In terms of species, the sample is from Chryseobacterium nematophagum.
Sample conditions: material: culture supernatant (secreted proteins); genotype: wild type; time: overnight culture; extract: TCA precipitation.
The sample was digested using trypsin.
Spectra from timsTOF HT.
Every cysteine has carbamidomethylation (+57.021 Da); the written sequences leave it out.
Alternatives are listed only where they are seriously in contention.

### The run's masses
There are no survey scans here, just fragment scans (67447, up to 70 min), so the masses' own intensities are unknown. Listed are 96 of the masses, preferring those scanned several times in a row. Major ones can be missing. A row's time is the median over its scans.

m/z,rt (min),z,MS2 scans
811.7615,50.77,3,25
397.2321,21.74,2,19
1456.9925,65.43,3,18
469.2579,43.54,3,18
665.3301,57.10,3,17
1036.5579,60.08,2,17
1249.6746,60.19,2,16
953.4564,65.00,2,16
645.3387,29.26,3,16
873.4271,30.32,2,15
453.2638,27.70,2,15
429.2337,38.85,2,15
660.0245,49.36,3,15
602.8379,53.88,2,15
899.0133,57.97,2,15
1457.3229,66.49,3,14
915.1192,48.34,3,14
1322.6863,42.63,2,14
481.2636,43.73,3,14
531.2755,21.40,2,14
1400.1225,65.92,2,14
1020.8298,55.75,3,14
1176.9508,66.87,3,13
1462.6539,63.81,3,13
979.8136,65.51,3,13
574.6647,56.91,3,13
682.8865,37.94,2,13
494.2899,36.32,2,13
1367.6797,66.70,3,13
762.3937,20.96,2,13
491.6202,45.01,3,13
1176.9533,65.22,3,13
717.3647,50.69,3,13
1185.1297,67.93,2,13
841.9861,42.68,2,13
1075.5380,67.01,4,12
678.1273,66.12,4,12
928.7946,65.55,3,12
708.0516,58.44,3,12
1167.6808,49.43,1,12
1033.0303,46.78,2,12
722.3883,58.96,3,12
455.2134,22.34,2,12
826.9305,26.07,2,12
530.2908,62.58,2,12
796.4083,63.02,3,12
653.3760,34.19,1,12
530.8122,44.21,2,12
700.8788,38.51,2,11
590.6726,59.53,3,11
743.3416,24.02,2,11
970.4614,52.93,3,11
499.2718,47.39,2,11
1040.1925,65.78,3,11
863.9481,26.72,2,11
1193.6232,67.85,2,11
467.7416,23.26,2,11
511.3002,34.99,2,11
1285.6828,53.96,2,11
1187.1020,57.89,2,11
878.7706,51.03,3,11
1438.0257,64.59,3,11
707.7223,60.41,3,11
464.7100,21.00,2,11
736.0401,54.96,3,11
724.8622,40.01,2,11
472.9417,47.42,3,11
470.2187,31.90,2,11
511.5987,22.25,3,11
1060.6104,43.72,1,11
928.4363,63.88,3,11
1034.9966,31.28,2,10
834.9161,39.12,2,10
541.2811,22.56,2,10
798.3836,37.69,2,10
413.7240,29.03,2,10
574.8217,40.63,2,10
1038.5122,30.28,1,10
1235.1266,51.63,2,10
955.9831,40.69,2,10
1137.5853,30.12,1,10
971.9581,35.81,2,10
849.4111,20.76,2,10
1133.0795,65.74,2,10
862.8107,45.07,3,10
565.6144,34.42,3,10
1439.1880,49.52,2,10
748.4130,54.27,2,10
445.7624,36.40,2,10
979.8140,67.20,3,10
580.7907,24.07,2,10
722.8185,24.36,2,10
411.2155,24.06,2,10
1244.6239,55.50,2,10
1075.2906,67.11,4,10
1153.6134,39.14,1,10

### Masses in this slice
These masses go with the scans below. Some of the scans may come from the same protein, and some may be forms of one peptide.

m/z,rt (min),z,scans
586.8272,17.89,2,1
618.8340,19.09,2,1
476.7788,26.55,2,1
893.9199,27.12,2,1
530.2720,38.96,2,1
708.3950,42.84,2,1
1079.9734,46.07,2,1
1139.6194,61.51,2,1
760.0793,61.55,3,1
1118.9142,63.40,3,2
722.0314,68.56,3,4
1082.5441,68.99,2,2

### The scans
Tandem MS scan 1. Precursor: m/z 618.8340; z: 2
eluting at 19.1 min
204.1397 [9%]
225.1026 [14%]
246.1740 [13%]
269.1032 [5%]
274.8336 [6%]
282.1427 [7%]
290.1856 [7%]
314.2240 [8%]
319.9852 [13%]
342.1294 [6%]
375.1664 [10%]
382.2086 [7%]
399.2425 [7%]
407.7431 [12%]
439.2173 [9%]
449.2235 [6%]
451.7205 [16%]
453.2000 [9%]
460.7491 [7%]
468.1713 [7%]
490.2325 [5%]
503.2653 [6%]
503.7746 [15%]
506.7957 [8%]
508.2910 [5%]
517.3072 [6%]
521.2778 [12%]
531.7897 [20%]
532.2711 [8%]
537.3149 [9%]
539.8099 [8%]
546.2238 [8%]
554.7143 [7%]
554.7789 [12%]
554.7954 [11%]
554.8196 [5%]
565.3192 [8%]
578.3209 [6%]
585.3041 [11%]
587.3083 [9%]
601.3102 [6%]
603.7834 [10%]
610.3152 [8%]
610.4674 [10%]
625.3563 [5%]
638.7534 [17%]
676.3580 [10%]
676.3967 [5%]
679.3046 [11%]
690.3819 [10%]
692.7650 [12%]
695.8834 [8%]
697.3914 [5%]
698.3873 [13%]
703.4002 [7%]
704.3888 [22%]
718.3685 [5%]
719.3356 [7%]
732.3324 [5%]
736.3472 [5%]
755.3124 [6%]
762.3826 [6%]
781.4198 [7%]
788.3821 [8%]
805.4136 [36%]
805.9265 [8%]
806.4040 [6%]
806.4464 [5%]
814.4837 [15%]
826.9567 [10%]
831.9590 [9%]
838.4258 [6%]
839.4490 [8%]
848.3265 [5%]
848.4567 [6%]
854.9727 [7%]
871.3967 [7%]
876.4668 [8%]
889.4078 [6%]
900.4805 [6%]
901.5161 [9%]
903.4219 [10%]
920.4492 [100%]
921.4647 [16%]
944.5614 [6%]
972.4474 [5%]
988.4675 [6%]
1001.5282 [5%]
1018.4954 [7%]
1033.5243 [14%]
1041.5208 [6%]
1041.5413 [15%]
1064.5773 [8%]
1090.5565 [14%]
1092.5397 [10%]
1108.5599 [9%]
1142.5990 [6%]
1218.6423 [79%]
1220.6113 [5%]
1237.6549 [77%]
Top candidate: LREYKDDLGK
Conf.: strong, 95%
Not ruled out: -
Ion assignments: {"382.21": "b3-NH3", "399.24": "b3", "451.72": "b7-H2O^2", "610.32": "p-NH3^2", "690.38": "b5", "788.38": "b6-NH3", "805.41": "b6", "838.43": "y7", "903.42": "b7-NH3", "920.45": "b7", "1033.52": "b8", "1090.56": "b9"}

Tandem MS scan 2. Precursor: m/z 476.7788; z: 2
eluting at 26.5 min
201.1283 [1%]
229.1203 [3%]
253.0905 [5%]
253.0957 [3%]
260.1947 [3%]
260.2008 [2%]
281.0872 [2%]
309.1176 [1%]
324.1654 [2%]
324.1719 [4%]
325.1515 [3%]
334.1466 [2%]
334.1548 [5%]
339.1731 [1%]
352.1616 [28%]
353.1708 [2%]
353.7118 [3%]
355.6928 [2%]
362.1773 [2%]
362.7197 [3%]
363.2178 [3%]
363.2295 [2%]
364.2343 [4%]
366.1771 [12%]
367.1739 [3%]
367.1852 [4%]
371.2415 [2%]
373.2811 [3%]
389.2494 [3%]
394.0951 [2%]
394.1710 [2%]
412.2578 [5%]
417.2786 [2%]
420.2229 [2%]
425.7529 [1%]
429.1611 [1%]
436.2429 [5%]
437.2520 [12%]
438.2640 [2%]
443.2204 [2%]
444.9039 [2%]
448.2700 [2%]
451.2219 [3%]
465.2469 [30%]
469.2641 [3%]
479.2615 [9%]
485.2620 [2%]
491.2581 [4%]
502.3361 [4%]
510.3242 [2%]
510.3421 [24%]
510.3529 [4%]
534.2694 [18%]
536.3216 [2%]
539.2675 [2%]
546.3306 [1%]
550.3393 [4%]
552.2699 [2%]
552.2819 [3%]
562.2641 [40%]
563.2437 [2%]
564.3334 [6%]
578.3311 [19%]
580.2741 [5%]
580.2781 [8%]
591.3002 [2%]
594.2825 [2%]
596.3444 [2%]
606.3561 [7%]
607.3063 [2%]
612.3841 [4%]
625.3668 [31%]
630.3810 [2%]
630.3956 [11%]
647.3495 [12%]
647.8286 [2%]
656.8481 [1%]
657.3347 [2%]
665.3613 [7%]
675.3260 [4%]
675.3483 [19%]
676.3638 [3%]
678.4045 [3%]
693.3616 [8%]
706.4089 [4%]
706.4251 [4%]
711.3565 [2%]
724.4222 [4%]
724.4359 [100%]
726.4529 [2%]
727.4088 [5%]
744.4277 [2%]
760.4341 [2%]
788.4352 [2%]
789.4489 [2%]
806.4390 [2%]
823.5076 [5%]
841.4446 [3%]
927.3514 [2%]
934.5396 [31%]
Top candidate: EVVDHIIK
Conf.: very strong, 99%
Not ruled out: -
Ion assignments: {"229.12": "b2", "253.10": "int. DH", "260.19": "y2", "352.16": "int. VDH", "353.71": "y6-H2O^2", "362.72": "y6^2", "364.23": "int. HII", "366.18": "int. DHI", "373.28": "y3", "412.26": "y7^2", "443.22": "b4", "465.25": "int. VDHI", "479.26": "int. DHII", "510.34": "y4", "552.28": "a5", "562.26": "b5-H2O", "580.27": "b5", "625.37": "y5", "665.36": "a6", "675.35": "b6-H2O", "693.36": "b6", "706.43": "y6-H2O", "724.44": "y6", "788.44": "b7-H2O", "806.44": "b7", "823.51": "y7"}

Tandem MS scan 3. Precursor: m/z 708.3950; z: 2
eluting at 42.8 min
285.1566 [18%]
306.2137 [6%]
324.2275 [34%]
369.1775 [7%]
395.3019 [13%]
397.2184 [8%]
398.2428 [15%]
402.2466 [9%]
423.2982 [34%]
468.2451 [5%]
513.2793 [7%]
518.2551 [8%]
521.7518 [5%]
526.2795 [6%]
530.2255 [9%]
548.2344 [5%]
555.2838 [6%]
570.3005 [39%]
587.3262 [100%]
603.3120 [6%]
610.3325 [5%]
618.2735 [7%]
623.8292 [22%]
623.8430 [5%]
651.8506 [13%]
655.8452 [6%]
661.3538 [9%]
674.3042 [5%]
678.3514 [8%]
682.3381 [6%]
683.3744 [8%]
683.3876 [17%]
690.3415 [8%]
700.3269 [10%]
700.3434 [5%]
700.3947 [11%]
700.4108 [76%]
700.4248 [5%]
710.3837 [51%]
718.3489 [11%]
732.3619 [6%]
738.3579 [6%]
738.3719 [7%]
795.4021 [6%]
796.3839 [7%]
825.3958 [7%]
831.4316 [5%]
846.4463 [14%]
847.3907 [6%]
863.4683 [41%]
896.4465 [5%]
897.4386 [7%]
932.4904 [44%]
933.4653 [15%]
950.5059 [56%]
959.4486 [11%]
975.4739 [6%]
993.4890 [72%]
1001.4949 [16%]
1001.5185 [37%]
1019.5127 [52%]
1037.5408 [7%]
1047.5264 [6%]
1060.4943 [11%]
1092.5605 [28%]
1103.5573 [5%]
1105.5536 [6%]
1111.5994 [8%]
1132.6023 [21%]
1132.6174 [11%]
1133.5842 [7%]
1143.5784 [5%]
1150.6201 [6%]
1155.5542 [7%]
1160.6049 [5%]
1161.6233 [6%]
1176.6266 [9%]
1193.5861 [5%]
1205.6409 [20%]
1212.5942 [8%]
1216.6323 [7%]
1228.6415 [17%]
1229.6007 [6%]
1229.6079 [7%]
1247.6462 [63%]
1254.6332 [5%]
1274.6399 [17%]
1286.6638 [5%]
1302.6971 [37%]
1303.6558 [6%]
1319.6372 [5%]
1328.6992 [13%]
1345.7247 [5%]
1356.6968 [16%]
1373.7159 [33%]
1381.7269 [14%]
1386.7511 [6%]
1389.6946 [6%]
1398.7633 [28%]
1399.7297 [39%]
Top candidate: LPLVPASEGLYEK
Conf.: very strong, 99%
Not ruled out: -
Ion assignments: {"306.21": "b3-H2O", "324.23": "b3", "395.30": "a4", "423.30": "b4", "651.85": "y12^2", "738.37": "y6", "825.40": "y7", "896.45": "y8", "975.47": "y9-H2O", "993.49": "y9", "1092.56": "y10", "1205.64": "y11", "1302.70": "y12"}

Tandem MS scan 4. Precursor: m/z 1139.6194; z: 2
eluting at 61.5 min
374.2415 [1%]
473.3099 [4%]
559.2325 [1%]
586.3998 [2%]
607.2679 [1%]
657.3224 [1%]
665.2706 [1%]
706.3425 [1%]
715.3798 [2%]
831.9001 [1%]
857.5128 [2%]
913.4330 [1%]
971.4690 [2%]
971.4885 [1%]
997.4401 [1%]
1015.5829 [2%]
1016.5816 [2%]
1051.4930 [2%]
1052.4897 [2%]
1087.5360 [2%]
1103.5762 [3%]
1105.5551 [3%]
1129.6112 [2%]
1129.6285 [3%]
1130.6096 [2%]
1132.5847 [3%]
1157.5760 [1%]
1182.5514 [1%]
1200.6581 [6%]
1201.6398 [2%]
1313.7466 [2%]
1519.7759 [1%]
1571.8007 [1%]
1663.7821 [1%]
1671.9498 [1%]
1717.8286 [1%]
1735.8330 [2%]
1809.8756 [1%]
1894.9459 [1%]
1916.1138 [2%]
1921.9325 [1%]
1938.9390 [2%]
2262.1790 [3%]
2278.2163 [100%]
Top candidate: NSYEIVQHETFAPILYLIK
Conf.: weak, 60%
Not ruled out: -
Ion assignments: {"607.27": "b5", "706.34": "b6", "971.47": "b8", "1130.61": "p-H2O^2", "1671.95": "y14", "2278.22": "p"}
Likely interfering peptide: VFSQTGLTNGVAVNNCYLYLANGTDGVIVLNK, 3+, precursor 1138.92. Ions: y3 374.24, y4 473.31, y8 857.51, y10 1015.58, y11 1129.63, y12 1200.66, y13 1313.75, b18 1938.94

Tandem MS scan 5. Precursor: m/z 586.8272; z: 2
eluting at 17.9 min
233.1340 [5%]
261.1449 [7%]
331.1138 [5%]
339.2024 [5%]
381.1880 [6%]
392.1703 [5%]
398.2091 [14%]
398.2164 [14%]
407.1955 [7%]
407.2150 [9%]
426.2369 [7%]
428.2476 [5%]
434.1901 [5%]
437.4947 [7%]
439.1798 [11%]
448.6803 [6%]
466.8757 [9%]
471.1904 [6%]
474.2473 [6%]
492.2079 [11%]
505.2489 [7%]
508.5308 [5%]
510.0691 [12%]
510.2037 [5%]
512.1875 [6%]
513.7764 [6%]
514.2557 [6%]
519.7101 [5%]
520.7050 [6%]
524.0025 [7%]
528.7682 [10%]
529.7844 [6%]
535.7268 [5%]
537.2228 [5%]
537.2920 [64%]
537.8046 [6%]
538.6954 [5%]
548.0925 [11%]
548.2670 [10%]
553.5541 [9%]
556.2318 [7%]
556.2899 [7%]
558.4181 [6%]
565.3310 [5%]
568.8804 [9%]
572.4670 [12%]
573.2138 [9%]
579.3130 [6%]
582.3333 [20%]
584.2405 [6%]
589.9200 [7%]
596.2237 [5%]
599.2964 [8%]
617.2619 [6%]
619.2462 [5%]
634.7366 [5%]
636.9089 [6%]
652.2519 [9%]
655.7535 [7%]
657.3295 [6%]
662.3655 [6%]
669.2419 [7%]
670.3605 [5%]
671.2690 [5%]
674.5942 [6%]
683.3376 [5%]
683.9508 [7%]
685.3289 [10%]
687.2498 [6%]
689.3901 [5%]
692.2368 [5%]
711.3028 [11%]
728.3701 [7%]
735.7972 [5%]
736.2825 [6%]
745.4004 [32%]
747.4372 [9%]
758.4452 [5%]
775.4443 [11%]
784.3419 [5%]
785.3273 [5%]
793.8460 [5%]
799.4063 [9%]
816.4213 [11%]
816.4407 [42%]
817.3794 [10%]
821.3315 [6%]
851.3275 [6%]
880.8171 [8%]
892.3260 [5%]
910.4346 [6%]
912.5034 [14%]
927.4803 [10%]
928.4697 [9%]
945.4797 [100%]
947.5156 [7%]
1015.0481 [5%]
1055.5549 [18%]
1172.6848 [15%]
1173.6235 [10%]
Top candidate: VKEAYAIHNK
Conf.: very strong, 99%
Not ruled out: -
Ion assignments: {"339.20": "b3-H2O", "381.19": "y3-NH3", "398.22": "y3", "428.25": "b4", "505.25": "b9-NH3^2", "513.78": "b9^2", "528.77": "y9-NH3^2", "537.29": "y9^2", "582.33": "y5", "728.37": "y6-NH3", "745.40": "y6", "747.44": "a7", "775.44": "b7", "799.41": "y7-NH3", "816.44": "y7", "912.50": "b8", "927.48": "y8-H2O", "928.47": "y8-NH3", "945.48": "y8", "1055.55": "y9-H2O"}

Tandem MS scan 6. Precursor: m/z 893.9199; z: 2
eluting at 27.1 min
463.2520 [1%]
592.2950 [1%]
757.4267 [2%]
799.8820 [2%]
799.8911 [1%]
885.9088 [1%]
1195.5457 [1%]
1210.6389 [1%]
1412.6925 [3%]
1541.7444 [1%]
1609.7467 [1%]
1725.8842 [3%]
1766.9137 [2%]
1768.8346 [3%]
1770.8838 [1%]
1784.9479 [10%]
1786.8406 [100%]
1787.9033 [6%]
Top candidate: TSGESDYDKVIETSQK
Conf.: strong, 90%
Not ruled out: -
Ion assignments: {"463.25": "y4", "592.30": "y5", "799.88": "y14^2", "1195.55": "b11", "1210.64": "y10", "1412.69": "y12", "1541.74": "y13", "1786.84": "p"}

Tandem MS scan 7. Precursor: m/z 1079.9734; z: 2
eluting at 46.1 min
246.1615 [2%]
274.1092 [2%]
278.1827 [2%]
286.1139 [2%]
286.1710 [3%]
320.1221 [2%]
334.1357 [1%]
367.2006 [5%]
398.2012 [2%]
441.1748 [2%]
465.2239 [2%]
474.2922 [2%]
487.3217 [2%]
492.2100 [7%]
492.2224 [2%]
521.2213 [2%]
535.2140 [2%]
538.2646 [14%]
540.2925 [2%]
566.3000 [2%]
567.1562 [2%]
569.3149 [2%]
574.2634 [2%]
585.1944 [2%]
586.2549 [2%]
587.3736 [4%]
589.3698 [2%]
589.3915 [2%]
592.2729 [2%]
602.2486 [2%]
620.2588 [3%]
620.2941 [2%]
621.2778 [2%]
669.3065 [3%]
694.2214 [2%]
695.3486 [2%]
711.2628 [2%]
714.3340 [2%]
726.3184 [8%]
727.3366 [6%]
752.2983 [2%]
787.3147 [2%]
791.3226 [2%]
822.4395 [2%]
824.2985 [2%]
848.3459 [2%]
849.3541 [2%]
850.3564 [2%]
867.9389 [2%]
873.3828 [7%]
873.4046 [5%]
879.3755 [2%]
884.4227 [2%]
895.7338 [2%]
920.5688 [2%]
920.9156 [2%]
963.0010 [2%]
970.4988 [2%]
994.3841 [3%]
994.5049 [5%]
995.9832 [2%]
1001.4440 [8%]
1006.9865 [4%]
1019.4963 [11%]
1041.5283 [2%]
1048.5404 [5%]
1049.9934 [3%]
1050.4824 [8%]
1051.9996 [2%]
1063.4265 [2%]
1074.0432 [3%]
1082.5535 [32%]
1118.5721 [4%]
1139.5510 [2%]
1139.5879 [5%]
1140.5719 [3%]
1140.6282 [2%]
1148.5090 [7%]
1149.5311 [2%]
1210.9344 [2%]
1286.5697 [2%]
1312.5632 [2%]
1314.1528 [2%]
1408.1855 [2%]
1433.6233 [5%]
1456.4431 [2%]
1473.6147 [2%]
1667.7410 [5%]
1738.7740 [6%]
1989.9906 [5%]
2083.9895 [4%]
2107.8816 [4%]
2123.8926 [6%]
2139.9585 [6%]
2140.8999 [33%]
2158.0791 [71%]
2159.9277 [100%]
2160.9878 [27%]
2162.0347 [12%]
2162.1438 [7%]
Top candidate: FDGTAQNNYFQFGMGNYGK
Conf.: very strong, 99%
Not ruled out: -
Ion assignments: {"320.12": "b3", "367.20": "y3", "492.21": "b5", "538.26": "y5", "592.27": "a6", "602.25": "b6-H2O", "620.26": "b6", "669.31": "y6", "726.32": "y7", "848.35": "b8", "873.38": "y8", "994.38": "b9-NH3", "1001.44": "y9", "1148.51": "y10", "1433.62": "b12", "1473.61": "b13-NH3", "1667.74": "y14", "1738.77": "y15"}

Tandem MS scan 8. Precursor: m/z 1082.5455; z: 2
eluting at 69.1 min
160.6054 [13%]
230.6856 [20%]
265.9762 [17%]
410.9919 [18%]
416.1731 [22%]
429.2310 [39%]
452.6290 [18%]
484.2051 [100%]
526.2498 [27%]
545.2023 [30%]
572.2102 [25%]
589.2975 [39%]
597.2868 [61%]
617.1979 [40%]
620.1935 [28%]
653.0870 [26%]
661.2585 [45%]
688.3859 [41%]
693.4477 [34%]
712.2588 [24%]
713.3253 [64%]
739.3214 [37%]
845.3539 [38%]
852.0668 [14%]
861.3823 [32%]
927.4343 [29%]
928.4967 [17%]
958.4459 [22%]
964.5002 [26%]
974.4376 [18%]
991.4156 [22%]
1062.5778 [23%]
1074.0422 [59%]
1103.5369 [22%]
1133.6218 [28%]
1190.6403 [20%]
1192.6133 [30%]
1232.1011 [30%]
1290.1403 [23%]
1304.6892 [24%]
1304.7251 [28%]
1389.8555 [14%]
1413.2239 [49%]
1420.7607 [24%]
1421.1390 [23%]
Top candidate: DADLDMSIIGAVFGAVGTAGQR
Conf.: strong, 90%
Not ruled out: -
Ion assignments: {"589.30": "y6", "661.26": "b6", "688.39": "y7", "861.38": "b8", "974.44": "b9", "1062.58": "y11", "1074.04": "p-NH3^2", "1133.62": "y12", "1190.64": "y13"}

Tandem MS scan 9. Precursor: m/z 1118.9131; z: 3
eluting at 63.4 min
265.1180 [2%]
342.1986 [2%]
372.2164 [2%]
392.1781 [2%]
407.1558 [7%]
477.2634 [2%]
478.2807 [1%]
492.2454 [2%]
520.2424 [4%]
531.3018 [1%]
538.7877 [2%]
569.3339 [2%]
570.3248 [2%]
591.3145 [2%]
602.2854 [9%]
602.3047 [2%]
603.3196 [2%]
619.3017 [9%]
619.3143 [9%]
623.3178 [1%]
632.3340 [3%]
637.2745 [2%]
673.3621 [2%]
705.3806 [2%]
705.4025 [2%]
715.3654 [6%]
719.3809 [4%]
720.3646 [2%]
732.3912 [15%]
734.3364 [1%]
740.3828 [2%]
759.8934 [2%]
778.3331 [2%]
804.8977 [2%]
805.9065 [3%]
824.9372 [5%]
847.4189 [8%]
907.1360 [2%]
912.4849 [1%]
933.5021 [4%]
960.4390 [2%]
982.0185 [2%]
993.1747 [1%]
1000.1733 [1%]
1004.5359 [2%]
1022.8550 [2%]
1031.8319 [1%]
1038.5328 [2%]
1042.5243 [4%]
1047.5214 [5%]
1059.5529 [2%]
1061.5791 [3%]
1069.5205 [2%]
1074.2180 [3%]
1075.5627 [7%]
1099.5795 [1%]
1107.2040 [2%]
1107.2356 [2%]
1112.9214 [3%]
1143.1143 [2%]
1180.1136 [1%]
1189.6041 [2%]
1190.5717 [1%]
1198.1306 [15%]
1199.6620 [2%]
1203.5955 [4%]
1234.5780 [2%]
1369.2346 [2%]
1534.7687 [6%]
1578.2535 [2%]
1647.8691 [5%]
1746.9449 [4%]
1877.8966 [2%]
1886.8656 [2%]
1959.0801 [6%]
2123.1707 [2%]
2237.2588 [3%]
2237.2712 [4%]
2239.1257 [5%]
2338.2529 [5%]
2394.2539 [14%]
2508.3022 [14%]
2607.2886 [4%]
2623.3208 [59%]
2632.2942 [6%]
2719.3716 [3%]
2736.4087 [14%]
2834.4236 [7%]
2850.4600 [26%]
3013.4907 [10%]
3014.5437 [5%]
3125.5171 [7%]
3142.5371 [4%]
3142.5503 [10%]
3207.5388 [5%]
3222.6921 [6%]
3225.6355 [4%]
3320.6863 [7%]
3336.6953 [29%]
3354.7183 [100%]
Top candidate: LVEYNIDNGTNYLVVLGTTAEAATLSAEEKR
Conf.: very strong, 99%
Not ruled out: -
Ion assignments: {"342.20": "b3", "407.16": "int. EYN", "492.25": "int. TNYL", "520.24": "int. EYNI", "591.31": "a5", "602.29": "b5-NH3", "619.31": "b5", "632.33": "y5", "715.37": "b6-NH3", "719.38": "y6", "732.39": "b6", "847.42": "b7", "933.50": "y8", "1004.54": "y9", "1061.58": "y20^2", "1075.56": "y10", "1112.92": "p-H2O^3", "1534.77": "y15", "1647.87": "y16", "1746.94": "y17", "1959.08": "y19", "2394.25": "y23", "2508.30": "y24", "2623.32": "y25", "2719.37": "y26-NH3", "2736.41": "y26", "2850.46": "y27", "3013.49": "y28", "3125.52": "y29-NH3", "3142.55": "y29", "3354.72": "p"}

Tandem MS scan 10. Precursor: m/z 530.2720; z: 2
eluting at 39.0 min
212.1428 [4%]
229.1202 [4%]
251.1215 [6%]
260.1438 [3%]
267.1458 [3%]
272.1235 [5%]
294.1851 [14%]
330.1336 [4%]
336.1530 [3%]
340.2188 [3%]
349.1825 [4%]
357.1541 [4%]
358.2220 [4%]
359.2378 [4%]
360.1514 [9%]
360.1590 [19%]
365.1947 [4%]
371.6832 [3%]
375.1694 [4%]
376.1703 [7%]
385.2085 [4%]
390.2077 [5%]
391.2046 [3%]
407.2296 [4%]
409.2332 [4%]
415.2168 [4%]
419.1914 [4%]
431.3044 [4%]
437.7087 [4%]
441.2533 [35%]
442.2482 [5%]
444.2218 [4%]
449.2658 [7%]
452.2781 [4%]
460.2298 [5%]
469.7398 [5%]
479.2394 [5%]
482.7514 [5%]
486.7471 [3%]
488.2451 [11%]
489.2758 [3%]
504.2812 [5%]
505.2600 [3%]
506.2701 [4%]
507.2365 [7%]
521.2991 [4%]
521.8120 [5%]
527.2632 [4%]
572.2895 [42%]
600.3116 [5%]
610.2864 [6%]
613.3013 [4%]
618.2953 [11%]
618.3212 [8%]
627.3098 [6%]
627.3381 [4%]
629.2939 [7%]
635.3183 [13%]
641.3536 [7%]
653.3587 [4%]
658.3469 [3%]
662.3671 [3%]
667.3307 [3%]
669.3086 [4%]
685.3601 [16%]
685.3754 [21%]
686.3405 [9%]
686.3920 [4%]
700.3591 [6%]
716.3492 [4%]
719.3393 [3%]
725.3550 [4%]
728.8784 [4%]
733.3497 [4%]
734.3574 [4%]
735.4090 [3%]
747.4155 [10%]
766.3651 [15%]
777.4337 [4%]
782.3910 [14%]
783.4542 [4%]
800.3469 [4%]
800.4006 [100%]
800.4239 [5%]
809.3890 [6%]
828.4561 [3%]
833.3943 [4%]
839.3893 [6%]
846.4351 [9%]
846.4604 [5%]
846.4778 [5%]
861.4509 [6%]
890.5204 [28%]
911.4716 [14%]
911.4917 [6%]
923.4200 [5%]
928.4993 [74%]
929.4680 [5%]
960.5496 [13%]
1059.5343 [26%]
Top candidate: MKDIMFFK
Conf.: very strong, 99%
Not ruled out: -
Ion assignments: {"229.12": "int. DI", "260.14": "b2", "294.19": "y2", "357.15": "b3-H2O", "360.16": "int. DIM", "375.17": "b3", "441.25": "y3", "488.25": "b4", "572.29": "y4", "685.38": "y5", "766.37": "b6", "782.39": "y6-H2O", "800.40": "y6", "911.47": "y7-NH3", "928.50": "y7", "1059.53": "p"}

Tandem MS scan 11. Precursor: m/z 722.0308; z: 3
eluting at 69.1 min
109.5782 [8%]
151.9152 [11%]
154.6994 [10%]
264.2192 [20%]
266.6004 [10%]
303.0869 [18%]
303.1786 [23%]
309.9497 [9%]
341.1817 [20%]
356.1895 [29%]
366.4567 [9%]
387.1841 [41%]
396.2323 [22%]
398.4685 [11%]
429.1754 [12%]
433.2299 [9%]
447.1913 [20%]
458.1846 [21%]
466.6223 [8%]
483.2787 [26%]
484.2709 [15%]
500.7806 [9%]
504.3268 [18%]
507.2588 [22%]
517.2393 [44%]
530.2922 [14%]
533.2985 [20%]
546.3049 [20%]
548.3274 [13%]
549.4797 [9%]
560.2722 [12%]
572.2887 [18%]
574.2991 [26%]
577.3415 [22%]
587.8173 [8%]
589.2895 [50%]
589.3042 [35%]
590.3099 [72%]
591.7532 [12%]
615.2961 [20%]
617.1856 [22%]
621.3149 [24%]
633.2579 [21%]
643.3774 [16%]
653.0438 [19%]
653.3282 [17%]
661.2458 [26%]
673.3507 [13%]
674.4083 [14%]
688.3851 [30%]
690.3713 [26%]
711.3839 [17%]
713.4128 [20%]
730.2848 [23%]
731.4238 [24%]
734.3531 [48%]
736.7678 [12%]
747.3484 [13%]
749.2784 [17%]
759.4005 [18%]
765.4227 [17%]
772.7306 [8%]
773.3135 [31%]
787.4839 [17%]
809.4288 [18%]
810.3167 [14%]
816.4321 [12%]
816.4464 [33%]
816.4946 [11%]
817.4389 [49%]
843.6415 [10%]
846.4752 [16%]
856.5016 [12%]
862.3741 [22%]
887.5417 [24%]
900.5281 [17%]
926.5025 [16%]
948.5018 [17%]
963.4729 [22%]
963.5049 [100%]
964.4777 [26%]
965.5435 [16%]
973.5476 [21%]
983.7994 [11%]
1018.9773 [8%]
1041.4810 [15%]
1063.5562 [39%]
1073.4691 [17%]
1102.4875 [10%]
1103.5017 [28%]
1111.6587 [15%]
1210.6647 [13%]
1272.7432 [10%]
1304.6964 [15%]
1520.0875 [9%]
Same neutral mass as scan 8, in a different charge state and at about the same time. Recurring here: that scan's b6, y6 and y7.
Top candidate: DADLDMSIIGAVFGAVGTAGQR
Conf.: strong, 90%
Not ruled out: -
Ion assignments: {"303.18": "y2", "572.29": "y6-NH3", "589.30": "y6", "633.26": "a6", "661.25": "b6", "688.39": "y7", "730.28": "b7-H2O", "759.40": "y8", "809.43": "y17-NH3^2", "816.43": "y9", "963.50": "y10", "1102.49": "b11"}

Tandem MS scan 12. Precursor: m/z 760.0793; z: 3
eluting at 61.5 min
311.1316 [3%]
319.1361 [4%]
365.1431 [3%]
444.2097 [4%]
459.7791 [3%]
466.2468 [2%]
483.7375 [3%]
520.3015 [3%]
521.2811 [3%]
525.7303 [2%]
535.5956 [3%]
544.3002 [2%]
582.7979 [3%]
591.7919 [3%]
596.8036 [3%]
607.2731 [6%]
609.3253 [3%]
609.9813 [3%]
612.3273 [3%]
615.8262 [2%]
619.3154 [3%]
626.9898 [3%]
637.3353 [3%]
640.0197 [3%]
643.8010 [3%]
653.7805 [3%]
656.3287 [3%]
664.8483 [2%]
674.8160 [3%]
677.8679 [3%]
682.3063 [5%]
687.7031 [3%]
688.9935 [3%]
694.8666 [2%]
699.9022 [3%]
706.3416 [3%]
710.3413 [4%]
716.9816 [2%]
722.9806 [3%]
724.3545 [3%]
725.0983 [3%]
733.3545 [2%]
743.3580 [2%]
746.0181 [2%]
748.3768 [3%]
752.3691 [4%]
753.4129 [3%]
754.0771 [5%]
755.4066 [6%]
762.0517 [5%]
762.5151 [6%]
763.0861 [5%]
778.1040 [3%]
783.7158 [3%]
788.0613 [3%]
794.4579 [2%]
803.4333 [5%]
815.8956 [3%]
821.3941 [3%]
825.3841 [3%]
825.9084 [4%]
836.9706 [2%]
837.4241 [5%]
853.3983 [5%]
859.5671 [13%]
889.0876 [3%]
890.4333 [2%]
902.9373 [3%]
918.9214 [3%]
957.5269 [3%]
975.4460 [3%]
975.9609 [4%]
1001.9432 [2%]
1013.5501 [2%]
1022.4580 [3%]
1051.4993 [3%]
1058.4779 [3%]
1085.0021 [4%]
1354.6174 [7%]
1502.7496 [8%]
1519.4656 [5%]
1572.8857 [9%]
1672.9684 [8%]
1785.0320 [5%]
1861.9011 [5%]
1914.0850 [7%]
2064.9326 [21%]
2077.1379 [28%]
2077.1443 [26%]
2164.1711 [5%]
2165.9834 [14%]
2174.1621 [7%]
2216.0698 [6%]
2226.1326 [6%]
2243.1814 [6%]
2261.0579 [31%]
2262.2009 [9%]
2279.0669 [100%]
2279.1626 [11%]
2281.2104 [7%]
Top candidate: NSYEIVQHETFAPILYLIK
Conf.: very strong, 99%
Not ruled out: -
Ion assignments: {"365.14": "b3", "607.27": "b5", "674.82": "b11^2", "706.34": "b6", "710.34": "b12^2", "754.08": "p-H2O^3", "762.52": "y6", "859.57": "y7", "1572.89": "y13", "1785.03": "y15", "1914.09": "y16", "2077.14": "y17", "2164.17": "y18"}

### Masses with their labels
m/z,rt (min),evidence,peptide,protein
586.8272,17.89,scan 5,VKEAYAIHNK,dapA
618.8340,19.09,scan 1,LREYKDDLGK,aldehyde dehydrogenase (NAD(+)) (A0A3M7TFJ5)
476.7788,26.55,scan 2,EVVDHIIK,dapA
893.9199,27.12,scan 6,TSGESDYDKVIETSQK,aldehyde dehydrogenase (NAD(+)) (A0A3M7TFJ5)
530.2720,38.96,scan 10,MKDIMFFK,TonB-dependent receptor (A0A3M7L8W3)
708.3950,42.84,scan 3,LPLVPASEGLYEK,dapA
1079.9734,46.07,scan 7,FDGTAQNNYFQFGMGNYGK,TonB-dependent receptor (A0A3M7L8W3)
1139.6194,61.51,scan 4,NSYEIVQHETFAPILYLIK (uncertain),"aldehyde dehydrogenase (NAD(+)) (A0A3M7TFJ5), if the peptide is right"
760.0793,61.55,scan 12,NSYEIVQHETFAPILYLIK,aldehyde dehydrogenase (NAD(+)) (A0A3M7TFJ5)
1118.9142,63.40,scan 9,LVEYNIDNGTNYLVVLGTTAEAATLSAEEKR,dapA
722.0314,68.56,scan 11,DADLDMSIIGAVFGAVGTAGQR,aldehyde dehydrogenase (NAD(+)) (A0A3M7TFJ5)
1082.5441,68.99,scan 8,DADLDMSIIGAVFGAVGTAGQR,aldehyde dehydrogenase (NAD(+)) (A0A3M7TFJ5)

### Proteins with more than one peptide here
- Scans 1, 6, 8, 11 and 12: 4 peptides of aldehyde dehydrogenase (NAD(+)) (D1631_10625, A0A3M7TFJ5). These scans cover residues 55-70, 94-103, 281-302 and 395-413 of its 516 residues. Scan 4 may belong here too.
- Scans 2, 3, 5 and 9: 4 peptides of 4-hydroxy-tetrahydrodipicolinate synthase (dapA, A0A3M7LAL7). These scans cover residues 29-67, 228-237 and 270-282 of its 290 residues.
- Scans 7 and 10: 2 peptides of TonB-dependent receptor (D1632_12670, A0A3M7L8W3). These scans cover residues 91-109 and 404-411 of its 593 residues.